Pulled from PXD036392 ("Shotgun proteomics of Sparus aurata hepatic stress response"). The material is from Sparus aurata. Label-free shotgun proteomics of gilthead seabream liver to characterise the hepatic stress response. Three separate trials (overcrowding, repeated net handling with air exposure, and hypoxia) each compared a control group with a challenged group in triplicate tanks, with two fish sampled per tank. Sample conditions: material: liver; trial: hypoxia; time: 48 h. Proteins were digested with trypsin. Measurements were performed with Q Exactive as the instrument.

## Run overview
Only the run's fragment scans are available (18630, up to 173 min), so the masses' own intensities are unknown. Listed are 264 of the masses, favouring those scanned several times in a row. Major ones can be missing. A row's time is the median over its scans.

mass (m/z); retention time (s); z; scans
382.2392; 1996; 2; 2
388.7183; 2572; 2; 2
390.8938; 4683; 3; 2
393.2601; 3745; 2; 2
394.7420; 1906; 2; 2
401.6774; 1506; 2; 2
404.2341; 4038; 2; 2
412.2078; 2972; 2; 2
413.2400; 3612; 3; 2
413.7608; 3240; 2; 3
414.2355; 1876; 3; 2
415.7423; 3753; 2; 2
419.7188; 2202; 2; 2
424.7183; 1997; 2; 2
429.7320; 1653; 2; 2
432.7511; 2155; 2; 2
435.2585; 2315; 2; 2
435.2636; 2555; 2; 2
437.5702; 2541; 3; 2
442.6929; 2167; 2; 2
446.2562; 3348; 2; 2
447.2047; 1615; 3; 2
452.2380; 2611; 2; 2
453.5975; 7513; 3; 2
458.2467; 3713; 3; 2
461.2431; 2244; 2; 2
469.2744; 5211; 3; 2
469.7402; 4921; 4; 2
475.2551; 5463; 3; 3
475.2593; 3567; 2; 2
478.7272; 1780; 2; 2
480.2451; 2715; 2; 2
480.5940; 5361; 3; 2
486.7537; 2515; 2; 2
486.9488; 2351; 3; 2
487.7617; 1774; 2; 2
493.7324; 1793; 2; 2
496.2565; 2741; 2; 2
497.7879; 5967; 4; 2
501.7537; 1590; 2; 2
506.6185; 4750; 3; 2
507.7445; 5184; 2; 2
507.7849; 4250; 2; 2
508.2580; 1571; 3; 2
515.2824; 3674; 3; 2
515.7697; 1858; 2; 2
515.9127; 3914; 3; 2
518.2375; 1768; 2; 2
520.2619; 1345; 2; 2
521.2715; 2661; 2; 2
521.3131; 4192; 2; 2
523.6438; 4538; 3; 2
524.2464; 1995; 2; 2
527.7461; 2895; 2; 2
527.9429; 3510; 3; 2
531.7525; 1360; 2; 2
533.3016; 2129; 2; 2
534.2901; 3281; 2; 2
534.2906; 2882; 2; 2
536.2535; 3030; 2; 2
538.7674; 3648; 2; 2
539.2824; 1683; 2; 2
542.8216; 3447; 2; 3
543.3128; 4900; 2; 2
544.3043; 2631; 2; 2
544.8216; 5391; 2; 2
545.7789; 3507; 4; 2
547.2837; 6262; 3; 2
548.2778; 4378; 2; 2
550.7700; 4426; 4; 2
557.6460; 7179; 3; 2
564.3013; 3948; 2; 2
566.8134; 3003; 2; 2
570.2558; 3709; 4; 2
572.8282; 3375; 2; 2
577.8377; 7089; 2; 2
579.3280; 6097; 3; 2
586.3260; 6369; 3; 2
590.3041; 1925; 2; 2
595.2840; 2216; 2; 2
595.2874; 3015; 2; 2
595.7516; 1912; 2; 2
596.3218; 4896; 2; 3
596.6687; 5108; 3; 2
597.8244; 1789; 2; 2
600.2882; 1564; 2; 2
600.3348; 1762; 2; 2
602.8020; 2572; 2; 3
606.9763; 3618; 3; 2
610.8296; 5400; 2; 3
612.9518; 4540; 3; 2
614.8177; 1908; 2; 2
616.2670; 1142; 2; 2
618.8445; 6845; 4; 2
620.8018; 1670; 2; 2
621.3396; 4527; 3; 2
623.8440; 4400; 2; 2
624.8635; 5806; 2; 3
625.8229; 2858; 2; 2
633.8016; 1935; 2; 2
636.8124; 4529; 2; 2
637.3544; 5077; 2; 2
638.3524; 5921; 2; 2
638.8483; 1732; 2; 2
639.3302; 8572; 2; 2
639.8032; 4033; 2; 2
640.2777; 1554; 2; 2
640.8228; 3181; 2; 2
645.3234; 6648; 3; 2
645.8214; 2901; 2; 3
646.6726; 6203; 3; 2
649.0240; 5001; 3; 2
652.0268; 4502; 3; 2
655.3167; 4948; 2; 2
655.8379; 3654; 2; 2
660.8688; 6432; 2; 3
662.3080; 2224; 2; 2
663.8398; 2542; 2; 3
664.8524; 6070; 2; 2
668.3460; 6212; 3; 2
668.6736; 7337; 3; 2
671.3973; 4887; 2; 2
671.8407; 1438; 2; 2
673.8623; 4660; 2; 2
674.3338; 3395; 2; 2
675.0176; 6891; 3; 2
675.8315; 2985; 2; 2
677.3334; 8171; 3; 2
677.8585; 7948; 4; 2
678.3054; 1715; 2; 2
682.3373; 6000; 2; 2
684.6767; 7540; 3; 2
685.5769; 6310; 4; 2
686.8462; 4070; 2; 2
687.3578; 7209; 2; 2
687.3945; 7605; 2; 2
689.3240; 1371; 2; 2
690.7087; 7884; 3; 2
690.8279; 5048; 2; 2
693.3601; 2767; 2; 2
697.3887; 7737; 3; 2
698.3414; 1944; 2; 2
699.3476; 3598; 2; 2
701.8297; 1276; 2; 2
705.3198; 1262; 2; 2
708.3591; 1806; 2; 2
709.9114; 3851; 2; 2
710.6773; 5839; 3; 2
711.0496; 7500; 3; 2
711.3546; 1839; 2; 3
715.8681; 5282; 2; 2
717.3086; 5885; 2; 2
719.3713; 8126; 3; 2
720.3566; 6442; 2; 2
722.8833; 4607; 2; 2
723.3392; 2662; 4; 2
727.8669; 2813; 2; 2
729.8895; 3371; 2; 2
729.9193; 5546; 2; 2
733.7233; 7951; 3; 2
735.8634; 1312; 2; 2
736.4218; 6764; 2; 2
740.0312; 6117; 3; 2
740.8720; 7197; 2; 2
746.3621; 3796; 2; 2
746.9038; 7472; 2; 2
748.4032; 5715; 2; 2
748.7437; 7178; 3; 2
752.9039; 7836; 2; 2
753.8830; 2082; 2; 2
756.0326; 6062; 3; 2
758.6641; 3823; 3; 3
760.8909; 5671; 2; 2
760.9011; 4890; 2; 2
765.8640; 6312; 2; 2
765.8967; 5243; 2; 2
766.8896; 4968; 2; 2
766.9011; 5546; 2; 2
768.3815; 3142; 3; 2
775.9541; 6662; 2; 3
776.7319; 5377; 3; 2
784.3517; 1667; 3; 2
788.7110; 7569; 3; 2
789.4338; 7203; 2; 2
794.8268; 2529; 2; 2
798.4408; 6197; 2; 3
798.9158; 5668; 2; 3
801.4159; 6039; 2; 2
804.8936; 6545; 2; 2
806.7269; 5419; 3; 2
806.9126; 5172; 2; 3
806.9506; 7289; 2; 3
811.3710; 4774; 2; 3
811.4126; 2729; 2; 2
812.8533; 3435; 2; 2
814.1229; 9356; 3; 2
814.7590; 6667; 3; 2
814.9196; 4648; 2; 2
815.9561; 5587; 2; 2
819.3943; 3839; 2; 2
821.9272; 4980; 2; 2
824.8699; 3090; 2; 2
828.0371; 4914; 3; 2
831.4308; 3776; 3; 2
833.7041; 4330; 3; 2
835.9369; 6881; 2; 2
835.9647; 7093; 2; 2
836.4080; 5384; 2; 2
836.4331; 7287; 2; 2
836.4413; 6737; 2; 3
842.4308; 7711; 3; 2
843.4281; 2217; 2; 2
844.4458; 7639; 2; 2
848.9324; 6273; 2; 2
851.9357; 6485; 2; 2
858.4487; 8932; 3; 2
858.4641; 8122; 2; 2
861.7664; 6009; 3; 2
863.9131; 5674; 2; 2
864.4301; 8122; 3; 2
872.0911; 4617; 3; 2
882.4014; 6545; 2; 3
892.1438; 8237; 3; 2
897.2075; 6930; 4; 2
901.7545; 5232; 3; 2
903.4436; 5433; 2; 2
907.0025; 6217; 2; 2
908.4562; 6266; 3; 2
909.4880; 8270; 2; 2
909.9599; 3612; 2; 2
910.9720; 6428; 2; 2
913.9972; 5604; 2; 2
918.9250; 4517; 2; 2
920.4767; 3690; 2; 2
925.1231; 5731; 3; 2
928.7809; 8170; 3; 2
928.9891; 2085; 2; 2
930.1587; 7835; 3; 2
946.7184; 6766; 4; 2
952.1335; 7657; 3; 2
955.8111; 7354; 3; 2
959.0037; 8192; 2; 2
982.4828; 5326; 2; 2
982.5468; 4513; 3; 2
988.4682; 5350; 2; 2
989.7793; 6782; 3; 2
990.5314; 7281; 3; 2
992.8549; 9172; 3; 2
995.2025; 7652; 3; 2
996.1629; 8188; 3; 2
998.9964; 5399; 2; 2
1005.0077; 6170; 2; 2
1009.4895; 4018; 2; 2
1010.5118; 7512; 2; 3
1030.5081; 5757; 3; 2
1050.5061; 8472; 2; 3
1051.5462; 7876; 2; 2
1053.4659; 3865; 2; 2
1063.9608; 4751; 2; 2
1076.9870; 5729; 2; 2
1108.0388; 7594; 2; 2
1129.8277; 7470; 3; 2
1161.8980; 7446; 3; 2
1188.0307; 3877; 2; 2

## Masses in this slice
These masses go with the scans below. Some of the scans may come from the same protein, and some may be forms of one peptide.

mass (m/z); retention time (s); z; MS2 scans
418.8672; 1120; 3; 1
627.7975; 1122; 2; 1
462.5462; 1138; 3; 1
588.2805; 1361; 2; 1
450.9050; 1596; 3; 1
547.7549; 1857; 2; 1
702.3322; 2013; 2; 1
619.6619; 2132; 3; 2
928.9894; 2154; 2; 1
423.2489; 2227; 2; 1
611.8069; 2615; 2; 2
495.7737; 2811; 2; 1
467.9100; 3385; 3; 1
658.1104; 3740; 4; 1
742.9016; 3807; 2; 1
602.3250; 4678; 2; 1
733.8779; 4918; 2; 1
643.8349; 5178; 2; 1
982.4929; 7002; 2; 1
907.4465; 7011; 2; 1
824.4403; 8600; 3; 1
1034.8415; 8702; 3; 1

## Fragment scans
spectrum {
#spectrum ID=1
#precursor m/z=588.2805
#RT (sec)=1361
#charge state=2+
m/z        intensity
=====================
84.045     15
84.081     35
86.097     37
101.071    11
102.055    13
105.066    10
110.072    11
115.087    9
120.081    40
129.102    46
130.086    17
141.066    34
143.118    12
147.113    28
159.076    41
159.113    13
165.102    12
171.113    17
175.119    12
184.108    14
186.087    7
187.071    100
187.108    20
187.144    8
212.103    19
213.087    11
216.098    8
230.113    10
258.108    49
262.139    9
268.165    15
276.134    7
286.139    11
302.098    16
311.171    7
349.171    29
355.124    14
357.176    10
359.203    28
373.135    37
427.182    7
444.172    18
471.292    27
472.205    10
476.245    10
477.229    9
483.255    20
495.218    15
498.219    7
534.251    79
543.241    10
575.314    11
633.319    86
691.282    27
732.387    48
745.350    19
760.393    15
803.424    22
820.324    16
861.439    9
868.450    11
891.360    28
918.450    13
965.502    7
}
Fragment matches:
b2	187.071
y6	633.319
y5	534.251
b3	258.108
y7	732.387
y1-H2O	129.102
a2	159.076
b4	373.135
Imm-K-NH3	84.081
y3	349.171
y1	147.113
y8	803.424
b5	444.172
internal-AV	171.113
y1-NH3	130.086
internal-DAD	302.098
Imm-Q-NH3	84.045
b4-H2O	355.124
y9	918.450
internal-AV-CO	143.118
Imm-Q	101.071
internal-DAV	286.139
internal-ADAV	357.176
a3	230.113
b6	543.241
y2	262.139
y4	477.229
internal-QS	216.098
internal-GQ	186.087
Candidate sequences:
#1 ADADAVVGQSDK - almost certain
Protein: Protein transport protein Sec31A (SEC31B, A0A671XY19)

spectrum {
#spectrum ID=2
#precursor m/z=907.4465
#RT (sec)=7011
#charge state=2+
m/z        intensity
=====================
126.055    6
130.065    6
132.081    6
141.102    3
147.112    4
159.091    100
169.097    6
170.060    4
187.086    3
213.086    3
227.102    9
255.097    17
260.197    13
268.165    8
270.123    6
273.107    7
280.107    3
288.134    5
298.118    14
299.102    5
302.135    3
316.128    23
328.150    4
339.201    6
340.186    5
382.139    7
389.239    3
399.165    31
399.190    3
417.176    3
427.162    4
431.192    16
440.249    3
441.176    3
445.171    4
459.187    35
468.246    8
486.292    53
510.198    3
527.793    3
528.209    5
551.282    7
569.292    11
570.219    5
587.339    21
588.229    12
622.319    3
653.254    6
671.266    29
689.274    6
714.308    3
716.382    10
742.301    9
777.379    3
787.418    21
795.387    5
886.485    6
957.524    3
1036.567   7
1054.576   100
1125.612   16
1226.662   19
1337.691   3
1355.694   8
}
Fragment matches:
Imm-W	159.091
y10	1054.576
y4	486.292
b3	459.187
internal-WET-H2O	399.165
b5-H2O	671.266
internal-EW	316.128
y7	787.418
y5	587.339
y12	1226.662
b2-H2O	255.097
y11	1125.612
a3	431.192
internal-EW-H2O	298.118
y2	260.197
b4	588.229
internal-PAVAET	569.292
y6	716.382
b6-H2O	742.301
internal-PE	227.102
internal-PAVAE	468.246
y13	1355.694
internal-PAV	268.165
b2	273.107
y10-H2O	1036.567
b5	689.274
internal-AP	169.097
y8	886.485
internal-APAV	339.201
b4-H2O	570.219
internal-EW-CO	288.134
internal-PEI	340.186
internal-EWE	445.171
internal-EWE-H2O	427.162
y1	147.112
internal-ETP	328.150
internal-WET	417.176
b3-H2O	441.176
y13-H2O	1337.691
internal-AP-CO	141.102
internal-ETA	302.135
y10++	527.793
y9	957.524
internal-ETAP	399.190
y3	389.239
Candidate sequences:
#1 (+42.01)-TEWETAPAVAETPEIK - almost certain
Protein: Small ribosomal subunit protein uS7 (PPT2, A0A671WYY7)

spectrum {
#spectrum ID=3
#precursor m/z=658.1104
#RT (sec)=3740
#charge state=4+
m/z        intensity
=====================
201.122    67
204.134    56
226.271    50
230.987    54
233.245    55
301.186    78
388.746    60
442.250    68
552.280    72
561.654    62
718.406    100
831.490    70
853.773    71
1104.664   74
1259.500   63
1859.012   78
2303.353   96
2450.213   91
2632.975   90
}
Fragment matches:
y7	718.406
y3	301.186
y8	831.490
a2	201.122
y2	204.134
Candidate sequences:
#1 DIKPITEVKQNGNDFVITSKTPGK - about even
Protein: Fatty acid-binding protein, liver-type (Q4QY75), if the peptide is right

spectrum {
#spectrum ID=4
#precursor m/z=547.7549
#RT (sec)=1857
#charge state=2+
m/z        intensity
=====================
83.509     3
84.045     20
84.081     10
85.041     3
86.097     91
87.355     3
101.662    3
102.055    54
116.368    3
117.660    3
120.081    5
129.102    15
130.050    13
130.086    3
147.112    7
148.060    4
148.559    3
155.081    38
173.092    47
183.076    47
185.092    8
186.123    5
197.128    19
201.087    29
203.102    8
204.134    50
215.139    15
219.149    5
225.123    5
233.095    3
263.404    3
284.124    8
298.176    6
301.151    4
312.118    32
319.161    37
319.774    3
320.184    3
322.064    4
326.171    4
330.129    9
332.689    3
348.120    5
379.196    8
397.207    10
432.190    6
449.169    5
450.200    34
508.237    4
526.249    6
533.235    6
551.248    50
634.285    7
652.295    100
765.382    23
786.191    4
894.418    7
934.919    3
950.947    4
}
Fragment matches:
y6	652.295
Imm-L/I	86.097
a1	102.055
y2	204.134
y5	551.248
b2-H2O	183.076
a2	173.092
y3	319.161
y4	450.200
b3-H2O	312.118
b2	201.087
y7	765.382
Imm-E-H2O	84.045
internal-IT-H2O	197.128
y1-H2O	129.102
internal-IT	215.139
Imm-K-NH3	84.081
b3	330.129
internal-TT	203.102
internal-TT-H2O	185.092
y6-H2O	634.285
y1	147.112
y8	894.418
y5-H2O	533.235
y4-H2O	432.190
b5-H2O	526.249
y2-H2O	186.123
internal-TTMD	449.169
internal-TMD	348.120
y3-H2O	301.151
y1-NH3	130.086
internal-TM	233.095
Candidate sequences:
#1 EAEITTMDGK - almost certain
Protein: Fatty acid-binding protein, liver-type (Q4QY75)

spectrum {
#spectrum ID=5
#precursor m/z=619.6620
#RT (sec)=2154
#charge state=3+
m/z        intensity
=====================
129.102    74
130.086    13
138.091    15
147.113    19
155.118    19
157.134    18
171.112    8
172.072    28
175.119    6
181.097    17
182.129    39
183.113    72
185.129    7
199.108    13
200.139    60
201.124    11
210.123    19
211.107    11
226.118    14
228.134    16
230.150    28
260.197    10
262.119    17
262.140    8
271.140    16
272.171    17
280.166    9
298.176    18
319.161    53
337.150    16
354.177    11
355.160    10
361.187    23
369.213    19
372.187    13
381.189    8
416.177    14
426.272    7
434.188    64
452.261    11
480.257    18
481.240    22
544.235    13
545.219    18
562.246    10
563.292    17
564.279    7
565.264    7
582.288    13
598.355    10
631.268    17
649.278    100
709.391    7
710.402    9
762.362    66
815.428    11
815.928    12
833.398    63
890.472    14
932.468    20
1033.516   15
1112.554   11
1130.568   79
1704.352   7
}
Fragment matches:
y6	649.278
y11	1130.568
y1-H2O	129.102
internal-VT-H2O	183.113
y7	762.362
y4	434.188
y8	833.398
a2	200.139
y3	319.161
internal-TK	230.150
internal-GN	172.072
b5-NH3	481.240
y9	932.468
b2-H2O	210.123
y1	147.113
internal-PTVA	369.213
b5-H2O	480.257
y5-NH3	545.219
internal-AI-CO	157.134
internal-PTV	298.176
internal-PT-H2O	181.097
y6-H2O	631.268
b2	228.134
internal-VGN	271.140
y10	1033.516
y4-H2O	416.177
internal-PT	199.108
y1-NH3	130.086
b6-NH3	582.288
y5-H2O	544.235
internal-GNVT	372.187
y16++ M+1	815.928
y16++	815.428
internal-VT	201.124
b2-NH3	211.107
y11-H2O	1112.554
y5	562.246
internal-PTV-H2O	280.166
internal-VA	171.112
b4-H2O	381.189
y2	262.140
internal-AI	185.129
internal-VTKP	426.272
Candidate sequences:
#1 QVGNVTKPTVAISQDGDK - almost certain
Protein: Cellular retinoic acid-binding protein 1 (FABP7, A0A671TSV1)

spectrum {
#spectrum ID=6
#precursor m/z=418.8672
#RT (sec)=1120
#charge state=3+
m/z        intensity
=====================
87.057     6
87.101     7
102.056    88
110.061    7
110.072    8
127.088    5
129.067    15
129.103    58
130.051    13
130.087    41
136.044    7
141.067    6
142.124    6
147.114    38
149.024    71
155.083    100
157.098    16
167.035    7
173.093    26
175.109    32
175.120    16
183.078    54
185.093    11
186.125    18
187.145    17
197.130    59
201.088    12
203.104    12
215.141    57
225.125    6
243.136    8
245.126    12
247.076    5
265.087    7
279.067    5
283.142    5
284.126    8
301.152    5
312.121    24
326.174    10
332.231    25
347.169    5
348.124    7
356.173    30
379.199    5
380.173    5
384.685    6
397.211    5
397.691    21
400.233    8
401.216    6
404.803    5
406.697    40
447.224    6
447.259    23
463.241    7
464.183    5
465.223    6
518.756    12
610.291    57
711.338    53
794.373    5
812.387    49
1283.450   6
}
Relative to scan 4, this peptide measures about 160.08 Da heavier. Shared peaks include that scan's b2 and y1. Moved by the same mass: scan 4's y4 to 610.291 (y5 here), y5 to 711.338 (y6 here), y6 to 812.387 (y7 here).
Fragment matches:
a1	102.056
internal-IT-H2O	197.130
y1-H2O	129.103
internal-IT	215.141
y5	610.291
b2-H2O	183.078
y6	711.338
y7	812.387
y1-NH3	130.087
y7++	406.697
y1	147.114
internal-TT-CO	175.109
y6++	356.173
a2	173.093
y3	332.231
b3-H2O	312.121
y4	447.259
y7-H2O++	397.691
internal-GK	186.125
internal-IT-CO	187.145
internal-TT	203.104
b2	201.088
y9-H2O++	518.756
internal-TT-H2O	185.093
internal-EI	243.136
y8++	463.241
internal-TM(+31.99)	265.087
internal-EI-H2O	225.125
y7-H2O	794.373
y6-H2O++	347.169
internal-M(+31.99)D	279.067
internal-M(+31.99)DGK	464.183
internal-TM(+31.99)-H2O	247.076
internal-DGK	301.152
Candidate sequences:
#1 EAEITTM(+31.99)DGKK - highly likely
Protein: Fatty acid-binding protein, liver-type (Q4QY75)

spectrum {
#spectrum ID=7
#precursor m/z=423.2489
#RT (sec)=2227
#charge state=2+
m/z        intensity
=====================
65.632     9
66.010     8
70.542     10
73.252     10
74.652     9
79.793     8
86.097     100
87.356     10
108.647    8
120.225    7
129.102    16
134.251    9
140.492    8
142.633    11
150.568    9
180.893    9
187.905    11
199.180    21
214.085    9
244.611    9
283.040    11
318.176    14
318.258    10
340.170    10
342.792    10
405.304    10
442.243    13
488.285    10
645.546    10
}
Fragment matches:
Imm-L/I	86.097
a2	199.180
y1-H2O	129.102
y3	318.176
y5	488.285
Candidate sequences:
#1 ILMAVNGK - highly likely
Protein: Membrane-associated progesterone receptor component 1 (PGRMC1, A0A671UIM2)

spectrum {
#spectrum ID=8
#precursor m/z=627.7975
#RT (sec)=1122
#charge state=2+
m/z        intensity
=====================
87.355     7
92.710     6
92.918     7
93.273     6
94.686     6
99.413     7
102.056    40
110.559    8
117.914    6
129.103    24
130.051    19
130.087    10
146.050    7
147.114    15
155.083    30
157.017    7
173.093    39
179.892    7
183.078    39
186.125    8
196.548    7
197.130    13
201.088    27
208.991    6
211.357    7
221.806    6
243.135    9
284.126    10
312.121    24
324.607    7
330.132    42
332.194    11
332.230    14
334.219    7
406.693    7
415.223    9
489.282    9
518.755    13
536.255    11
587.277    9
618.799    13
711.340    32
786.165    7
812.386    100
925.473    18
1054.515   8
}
The same neutral mass as scan 6, in a different charge state and at about the same time. Recurring here: scan 6's b2, y1, y3, y6, y7 and y7++.
Fragment matches:
y7	812.386
b3	330.132
a1	102.056
a2	173.093
b2-H2O	183.078
y6	711.340
b2	201.088
b3-H2O	312.121
y1-H2O	129.103
y8	925.473
y1	147.114
y3	332.230
y9-H2O++	518.755
parent-H2O++	618.799
y1-NH3	130.087
internal-EI	243.135
internal-AEIT	415.223
internal-GK	186.125
y9	1054.515
y7++	406.693
Candidate sequences:
#1 EAEITTM(+31.99)DGKK - highly likely
Protein: Fatty acid-binding protein, liver-type (Q4QY75)

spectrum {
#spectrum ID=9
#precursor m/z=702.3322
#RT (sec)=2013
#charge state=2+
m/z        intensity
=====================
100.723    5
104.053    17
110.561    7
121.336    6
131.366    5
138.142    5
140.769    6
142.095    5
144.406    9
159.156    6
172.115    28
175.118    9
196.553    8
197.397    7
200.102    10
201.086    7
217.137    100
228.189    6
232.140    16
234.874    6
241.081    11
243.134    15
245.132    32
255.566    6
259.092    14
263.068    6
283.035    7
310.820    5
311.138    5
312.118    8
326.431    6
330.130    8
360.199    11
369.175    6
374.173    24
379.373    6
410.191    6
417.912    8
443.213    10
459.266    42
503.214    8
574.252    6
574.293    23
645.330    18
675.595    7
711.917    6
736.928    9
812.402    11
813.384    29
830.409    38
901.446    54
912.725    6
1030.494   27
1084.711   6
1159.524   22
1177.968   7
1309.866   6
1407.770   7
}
Fragment matches:
a2	217.137
y9	901.446
y4	459.266
y8	830.409
b2	245.132
y8-NH3	813.384
y10	1030.494
b3	374.173
y5	574.293
y11	1159.524
y6	645.330
Imm-M	104.053
y2	232.140
internal-LE	243.134
internal-EE	259.092
internal-EE-H2O	241.081
y8-H2O	812.402
y3	360.199
internal-LEEA	443.213
internal-AQ	200.102
y1	175.118
b4	503.214
internal-EEA-H2O	312.118
internal-EEA	330.130
internal-EA	201.086
b5	574.252
Candidate sequences:
#1 MLEEAQGADVQGR - almost certain
Protein: Nucleolin (ncl, A0A671Z3U5)

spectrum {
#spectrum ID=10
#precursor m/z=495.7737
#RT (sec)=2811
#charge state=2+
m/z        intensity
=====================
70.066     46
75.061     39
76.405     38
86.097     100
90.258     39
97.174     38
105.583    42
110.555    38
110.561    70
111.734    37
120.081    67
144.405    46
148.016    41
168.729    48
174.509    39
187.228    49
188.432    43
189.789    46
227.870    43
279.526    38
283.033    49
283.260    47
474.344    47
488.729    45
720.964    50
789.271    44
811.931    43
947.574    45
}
Fragment matches:
y4	474.344
Candidate sequences:
#1 C(+57.02)VAEGAKKK - about even
Protein: Zinc finger protein 2-like (LOC115578278, A0A671WWL3), if the peptide is right

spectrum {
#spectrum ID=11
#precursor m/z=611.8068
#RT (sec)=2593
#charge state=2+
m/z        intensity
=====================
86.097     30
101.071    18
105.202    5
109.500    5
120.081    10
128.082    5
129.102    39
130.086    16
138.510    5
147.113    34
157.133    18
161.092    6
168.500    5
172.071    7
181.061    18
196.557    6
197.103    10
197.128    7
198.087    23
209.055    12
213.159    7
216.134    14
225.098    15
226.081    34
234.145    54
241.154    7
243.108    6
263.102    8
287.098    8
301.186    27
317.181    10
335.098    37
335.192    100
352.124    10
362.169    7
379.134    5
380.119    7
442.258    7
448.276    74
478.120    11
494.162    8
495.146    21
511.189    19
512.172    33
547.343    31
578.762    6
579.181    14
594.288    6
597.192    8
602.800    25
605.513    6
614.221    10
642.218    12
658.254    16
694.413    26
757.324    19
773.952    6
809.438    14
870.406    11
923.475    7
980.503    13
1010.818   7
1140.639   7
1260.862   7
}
Fragment matches:
y3	335.192
y4	448.276
y2	234.145
y1-H2O	129.102
y1	147.113
b2-NH3	226.081
b5-NH3	512.172
y5	547.343
Imm-L/I	86.097
y6	694.413
parent-H2O++	602.800
b5-H2O	511.189
b7-H2O	757.324
a1	101.071
y1-NH3	130.086
b6-H2O	658.254
b2-H2O	225.098
y7	809.438
y2-H2O	216.134
y9	980.503
b8-H2O	870.406
Imm-F	120.081
y3-H2O	317.181
internal-GND	287.098
internal-DF	263.102
internal-VI	213.159
y8	923.475
internal-NG	172.071
internal-DFV	362.169
b2	243.108
Candidate sequences:
#1 QNGNDFVITSK - almost certain
Protein: Fatty acid-binding protein, liver-type (Q4QY75)

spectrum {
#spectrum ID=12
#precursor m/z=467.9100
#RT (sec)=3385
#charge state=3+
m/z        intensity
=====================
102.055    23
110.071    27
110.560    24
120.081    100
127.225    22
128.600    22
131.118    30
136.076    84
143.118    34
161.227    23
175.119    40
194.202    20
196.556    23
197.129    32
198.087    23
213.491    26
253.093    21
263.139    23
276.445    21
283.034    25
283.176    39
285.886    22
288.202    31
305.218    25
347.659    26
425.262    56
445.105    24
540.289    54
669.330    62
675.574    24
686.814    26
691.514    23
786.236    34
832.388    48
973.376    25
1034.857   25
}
Fragment matches:
Imm-Y	136.076
y5	669.330
y3	425.262
y4	540.289
y6	832.388
y1	175.119
y2	288.202
Imm-H	110.071
b3-H2O	198.087
Imm-E	102.055
Candidate sequences:
#1 GGTLIQYEDHLR - almost certain
Protein: UTP--glucose-1-phosphate uridylyltransferase (UGP2, A0A671WT44)

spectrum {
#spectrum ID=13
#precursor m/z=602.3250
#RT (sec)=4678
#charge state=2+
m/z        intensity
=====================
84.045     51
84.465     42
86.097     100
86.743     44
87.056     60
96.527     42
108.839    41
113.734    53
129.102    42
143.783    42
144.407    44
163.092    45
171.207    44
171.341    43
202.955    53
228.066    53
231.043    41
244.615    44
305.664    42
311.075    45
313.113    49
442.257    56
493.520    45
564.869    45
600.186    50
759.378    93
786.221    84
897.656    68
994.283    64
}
Fragment matches: nothing assigned
Candidate sequences: unknown

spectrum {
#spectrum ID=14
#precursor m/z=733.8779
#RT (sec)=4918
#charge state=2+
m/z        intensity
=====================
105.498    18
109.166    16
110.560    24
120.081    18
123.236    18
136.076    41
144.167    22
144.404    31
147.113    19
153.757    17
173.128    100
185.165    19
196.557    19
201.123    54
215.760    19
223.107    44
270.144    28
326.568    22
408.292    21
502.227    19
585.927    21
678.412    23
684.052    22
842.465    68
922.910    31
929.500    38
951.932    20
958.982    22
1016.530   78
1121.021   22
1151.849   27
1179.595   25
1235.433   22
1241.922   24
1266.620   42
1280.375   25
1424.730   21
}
Fragment matches:
a2	173.128
y9	1016.530
y7	842.465
b2	201.123
y11	1266.620
Imm-Y	136.076
y8	929.500
b3-H2O	270.144
y10	1179.595
Candidate sequences:
#1 SLSYSSPNLTELR - highly likely
Protein: Zgc:136858 (zgc:136858, A0A671VCB2)

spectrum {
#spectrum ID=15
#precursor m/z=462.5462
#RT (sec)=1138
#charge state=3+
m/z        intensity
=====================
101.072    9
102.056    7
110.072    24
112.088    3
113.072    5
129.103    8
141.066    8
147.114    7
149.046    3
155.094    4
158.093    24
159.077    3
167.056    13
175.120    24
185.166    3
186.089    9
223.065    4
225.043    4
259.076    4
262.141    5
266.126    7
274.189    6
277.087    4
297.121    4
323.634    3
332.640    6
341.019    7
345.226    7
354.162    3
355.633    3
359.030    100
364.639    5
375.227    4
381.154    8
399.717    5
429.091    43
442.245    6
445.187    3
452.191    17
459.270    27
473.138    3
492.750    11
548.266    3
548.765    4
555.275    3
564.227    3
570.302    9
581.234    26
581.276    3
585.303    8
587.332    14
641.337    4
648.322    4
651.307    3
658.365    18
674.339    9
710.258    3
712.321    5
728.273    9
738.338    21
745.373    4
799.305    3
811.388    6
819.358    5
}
Fragment matches:
y4	459.270
b5	581.234
Imm-H	110.072
y1	175.120
y1-NH3	158.093
y6	658.365
b4	452.191
y5	587.332
y5-NH3	570.302
b6	728.273
Imm-Q	101.072
b3	381.154
y3	345.226
b2	266.126
Imm-E	102.056
y4-NH3	442.245
y2	274.189
b6++	364.639
y6-NH3	641.337
b6-H2O++	355.633
b7	799.305
b6-H2O	710.258
Imm-R-NH3	112.088
Candidate sequences:
#1 HQDAEM(+15.99)AQNAVR - almost certain
Protein: Catenin beta-1-like (LOC115575352, A0A671YBD4)

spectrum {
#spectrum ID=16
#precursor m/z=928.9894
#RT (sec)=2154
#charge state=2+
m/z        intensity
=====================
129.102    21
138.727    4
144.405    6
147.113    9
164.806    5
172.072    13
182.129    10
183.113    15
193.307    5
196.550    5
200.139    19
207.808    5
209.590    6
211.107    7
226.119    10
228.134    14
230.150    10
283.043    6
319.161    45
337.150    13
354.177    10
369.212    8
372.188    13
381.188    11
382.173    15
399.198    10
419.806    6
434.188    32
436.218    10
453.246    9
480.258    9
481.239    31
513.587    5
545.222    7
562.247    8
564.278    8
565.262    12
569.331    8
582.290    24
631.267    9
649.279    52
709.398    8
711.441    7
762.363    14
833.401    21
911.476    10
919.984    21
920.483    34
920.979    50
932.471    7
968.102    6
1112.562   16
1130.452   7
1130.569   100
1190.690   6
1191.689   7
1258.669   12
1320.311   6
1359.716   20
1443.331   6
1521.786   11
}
The same neutral mass as scan 5, at another charge and at about the same time. Shared peaks include that scan's y3, y4, y5, y6, y7, y8, y9 and y11.
Fragment matches:
y11	1130.569
y6	649.279
parent-NH3++ M+1	920.979
y3	319.161
parent-NH3++	920.483
y4	434.188
b5-NH3	481.239
b6-NH3	582.290
parent-H2O++	919.984
y1-H2O	129.102
y8	833.401
y13	1359.716
a2	200.139
y11-H2O	1112.562
b4-NH3	382.173
b2	228.134
y7	762.363
internal-GNVT	372.188
internal-GN	172.072
y12	1258.669
b15-NH3	1521.786
b4-H2O	381.188
b4	399.198
internal-TK	230.150
b5-H2O	480.258
y1	147.113
y6-H2O	631.267
b7-H2O	709.398
internal-PTVAIS	569.331
y5	562.247
internal-PTVA	369.212
y5-NH3	545.222
y9	932.471
b12-H2O M+1	1191.689
b2-NH3	211.107
b12-H2O	1190.690
Candidate sequences:
#1 QVGNVTKPTVAISQDGDK - almost certain
Protein: Cellular retinoic acid-binding protein 1 (FABP7, A0A671TSV1)

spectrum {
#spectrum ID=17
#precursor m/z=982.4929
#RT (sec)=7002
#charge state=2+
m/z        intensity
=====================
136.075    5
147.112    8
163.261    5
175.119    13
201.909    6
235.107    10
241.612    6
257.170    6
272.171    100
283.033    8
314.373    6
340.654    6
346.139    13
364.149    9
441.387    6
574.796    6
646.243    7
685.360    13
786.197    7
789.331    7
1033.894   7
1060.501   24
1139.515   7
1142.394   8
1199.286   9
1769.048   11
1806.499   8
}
Fragment matches:
y2	272.171
y9	1060.501
y6	685.360
y1	175.119
b3-H2O	346.139
a2	235.107
b3	364.149
Imm-Y	136.075
Candidate sequences:
#1 DFTIADLKPYDGLQDPR - highly likely
Protein: Membrane-associated progesterone receptor component 1 (PGRMC1, A0A671UIM2)

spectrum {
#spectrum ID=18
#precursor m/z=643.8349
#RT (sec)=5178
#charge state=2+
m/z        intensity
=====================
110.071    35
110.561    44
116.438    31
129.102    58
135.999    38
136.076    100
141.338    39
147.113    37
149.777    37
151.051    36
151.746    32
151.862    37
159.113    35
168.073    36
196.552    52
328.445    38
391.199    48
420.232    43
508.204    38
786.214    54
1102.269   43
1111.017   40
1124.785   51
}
Fragment matches: nothing assigned
Candidate sequences: no reliable match

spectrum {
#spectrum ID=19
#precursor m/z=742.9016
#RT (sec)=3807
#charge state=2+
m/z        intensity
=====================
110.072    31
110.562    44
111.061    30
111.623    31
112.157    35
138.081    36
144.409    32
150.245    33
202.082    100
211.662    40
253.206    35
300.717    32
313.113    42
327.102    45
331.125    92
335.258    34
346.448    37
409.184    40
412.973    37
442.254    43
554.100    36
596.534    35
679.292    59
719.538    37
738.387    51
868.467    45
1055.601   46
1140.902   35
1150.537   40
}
Fragment matches:
b2	202.082
b3	331.125
y10	1055.601
y8-NH3	868.467
b3-H2O	313.113
Candidate sequences:
#1 NSEVAVQSPILAEK - about even
Protein: Protein transport protein Sec31A (SEC31B, A0A671XY19), if the peptide is right

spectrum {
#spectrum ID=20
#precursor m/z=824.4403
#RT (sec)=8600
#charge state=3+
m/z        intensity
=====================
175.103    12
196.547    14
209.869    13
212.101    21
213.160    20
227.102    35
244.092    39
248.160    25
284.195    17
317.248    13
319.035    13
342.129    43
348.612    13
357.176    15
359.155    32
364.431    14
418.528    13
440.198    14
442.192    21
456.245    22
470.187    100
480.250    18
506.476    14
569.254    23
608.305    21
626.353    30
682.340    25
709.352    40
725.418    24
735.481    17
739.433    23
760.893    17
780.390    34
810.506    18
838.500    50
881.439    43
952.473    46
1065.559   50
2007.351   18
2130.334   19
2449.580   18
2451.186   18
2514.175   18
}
Fragment matches:
internal-PEDQ	470.187
y10	1065.559
b8	838.500
y9	952.473
internal-PED	342.129
y8	881.439
y6	709.352
y7	780.390
b6	626.353
y2	248.160
internal-PEDQVL	682.340
internal-PEDQV	569.254
b7	739.433
internal-LVDQ	456.245
y5	608.305
y4	480.250
a8	810.506
b3	284.195
internal-DQL	357.176
Candidate sequences:
#1 IGLVDQLVPEDQVLATATQTMTK - almost certain
Protein: Enoyl-CoA delta isomerase 1, mitochondrial (ECI1, A0A671XLA6)

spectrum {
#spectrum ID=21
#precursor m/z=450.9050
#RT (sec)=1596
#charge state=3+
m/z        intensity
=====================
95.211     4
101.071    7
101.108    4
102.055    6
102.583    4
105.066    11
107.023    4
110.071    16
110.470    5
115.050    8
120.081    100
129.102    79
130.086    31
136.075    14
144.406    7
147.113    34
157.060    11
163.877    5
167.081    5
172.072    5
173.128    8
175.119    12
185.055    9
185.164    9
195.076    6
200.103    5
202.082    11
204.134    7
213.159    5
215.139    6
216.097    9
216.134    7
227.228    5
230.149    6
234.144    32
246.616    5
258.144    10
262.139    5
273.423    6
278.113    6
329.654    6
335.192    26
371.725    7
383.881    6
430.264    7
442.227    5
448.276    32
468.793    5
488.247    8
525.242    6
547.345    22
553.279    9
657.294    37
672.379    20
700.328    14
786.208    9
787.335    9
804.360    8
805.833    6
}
Compared with scan 11, this peptide measures about 128.09 Da heavier. Recurring here: that scan's y1, y2, y3, y4 and y5.
Fragment matches:
b2-H2O++	120.081
y1-H2O	129.102
b6	657.294
y1	147.113
y2	234.144
y4	448.276
y1-NH3	130.086
y3	335.192
y5	547.345
b7-NH3	787.335
internal-VI-CO	185.164
b7	804.360
y2-H2O	216.134
y4-H2O	430.264
Imm-Q	101.071
b5-NH3	525.242
internal-IT	215.139
internal-VI	213.159
internal-NG	172.072
a1	101.108
Candidate sequences:
#1 KQNGNDFVITSK - almost certain
Protein: Fatty acid-binding protein, liver-type (Q4QY75)

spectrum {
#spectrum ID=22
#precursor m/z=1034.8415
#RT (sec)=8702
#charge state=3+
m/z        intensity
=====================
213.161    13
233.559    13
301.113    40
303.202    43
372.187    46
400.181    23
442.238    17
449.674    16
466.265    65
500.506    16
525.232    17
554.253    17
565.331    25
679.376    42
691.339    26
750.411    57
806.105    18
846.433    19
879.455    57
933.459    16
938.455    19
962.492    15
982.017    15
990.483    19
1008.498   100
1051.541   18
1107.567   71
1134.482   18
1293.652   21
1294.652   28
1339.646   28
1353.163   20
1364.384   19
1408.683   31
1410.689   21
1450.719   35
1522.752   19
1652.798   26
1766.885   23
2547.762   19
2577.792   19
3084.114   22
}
Fragment matches:
y9	1008.498
y10	1107.567
y4	466.265
y7	750.411
y8	879.455
a4	372.187
y3	303.202
y6	679.376
b3	301.113
b14	1450.719
y12	1408.683
y11 M+1	1294.652
y14	1652.798
y5	565.331
b4	400.181
y11	1293.652
y9-H2O	990.483
b6-H2O	554.253
Candidate sequences:
#1 GENVATTEVADHLLMLDWVEEANVYGVK - highly likely
Protein: long-chain-fatty-acid--CoA ligase (LOC115579707, A0A671XXF9)

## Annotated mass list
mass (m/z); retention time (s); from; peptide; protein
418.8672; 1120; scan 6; EAEITTM(+31.99)DGKK; Fatty acid-binding protein, liver-type (Q4QY75)
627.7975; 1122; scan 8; EAEITTM(+31.99)DGKK; Fatty acid-binding protein, liver-type (Q4QY75)
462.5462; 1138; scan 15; HQDAEM(+15.99)AQNAVR; Catenin beta-1-like (A0A671YBD4)
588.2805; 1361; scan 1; ADADAVVGQSDK; SEC31B
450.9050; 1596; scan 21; KQNGNDFVITSK; Fatty acid-binding protein, liver-type (Q4QY75)
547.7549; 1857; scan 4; EAEITTMDGK; Fatty acid-binding protein, liver-type (Q4QY75)
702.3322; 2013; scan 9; MLEEAQGADVQGR; ncl
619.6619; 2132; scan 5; QVGNVTKPTVAISQDGDK; FABP7
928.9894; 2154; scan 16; QVGNVTKPTVAISQDGDK; FABP7
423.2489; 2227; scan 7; ILMAVNGK; PGRMC1
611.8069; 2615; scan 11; QNGNDFVITSK; Fatty acid-binding protein, liver-type (Q4QY75)
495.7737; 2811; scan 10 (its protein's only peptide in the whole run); C(+57.02)VAEGAKKK (uncertain); Zinc finger protein 2-like (A0A671WWL3), if the peptide is right (rests on one peptide)
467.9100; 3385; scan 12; GGTLIQYEDHLR; UGP2
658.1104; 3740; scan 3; DIKPITEVKQNGNDFVITSKTPGK (uncertain); Fatty acid-binding protein, liver-type (Q4QY75), if the peptide is right
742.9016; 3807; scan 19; NSEVAVQSPILAEK (uncertain); SEC31B, if the peptide is right
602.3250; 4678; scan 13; unknown; -
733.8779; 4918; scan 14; SLSYSSPNLTELR; Zgc:136858 (A0A671VCB2)
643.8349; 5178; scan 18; unknown; -
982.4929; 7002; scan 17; DFTIADLKPYDGLQDPR; PGRMC1
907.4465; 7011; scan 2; (+42.01)-TEWETAPAVAETPEIK; PPT2
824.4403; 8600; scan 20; IGLVDQLVPEDQVLATATQTMTK; ECI1
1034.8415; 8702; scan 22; GENVATTEVADHLLMLDWVEEANVYGVK; long-chain-fatty-acid--CoA ligase (A0A671XXF9)

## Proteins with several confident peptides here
- Scans 4, 6, 8, 11 and 21: 4 peptides of Fatty acid-binding protein, liver-type (Q4QY75). These scans cover residues 42-53 and 68-78 of its 126 residues. Scan 3 may belong here too.
- Scans 7 and 17: 2 peptides of Membrane-associated progesterone receptor component 1 (PGRMC1, A0A671UIM2). These scans cover residues 61-85 of its 181 residues.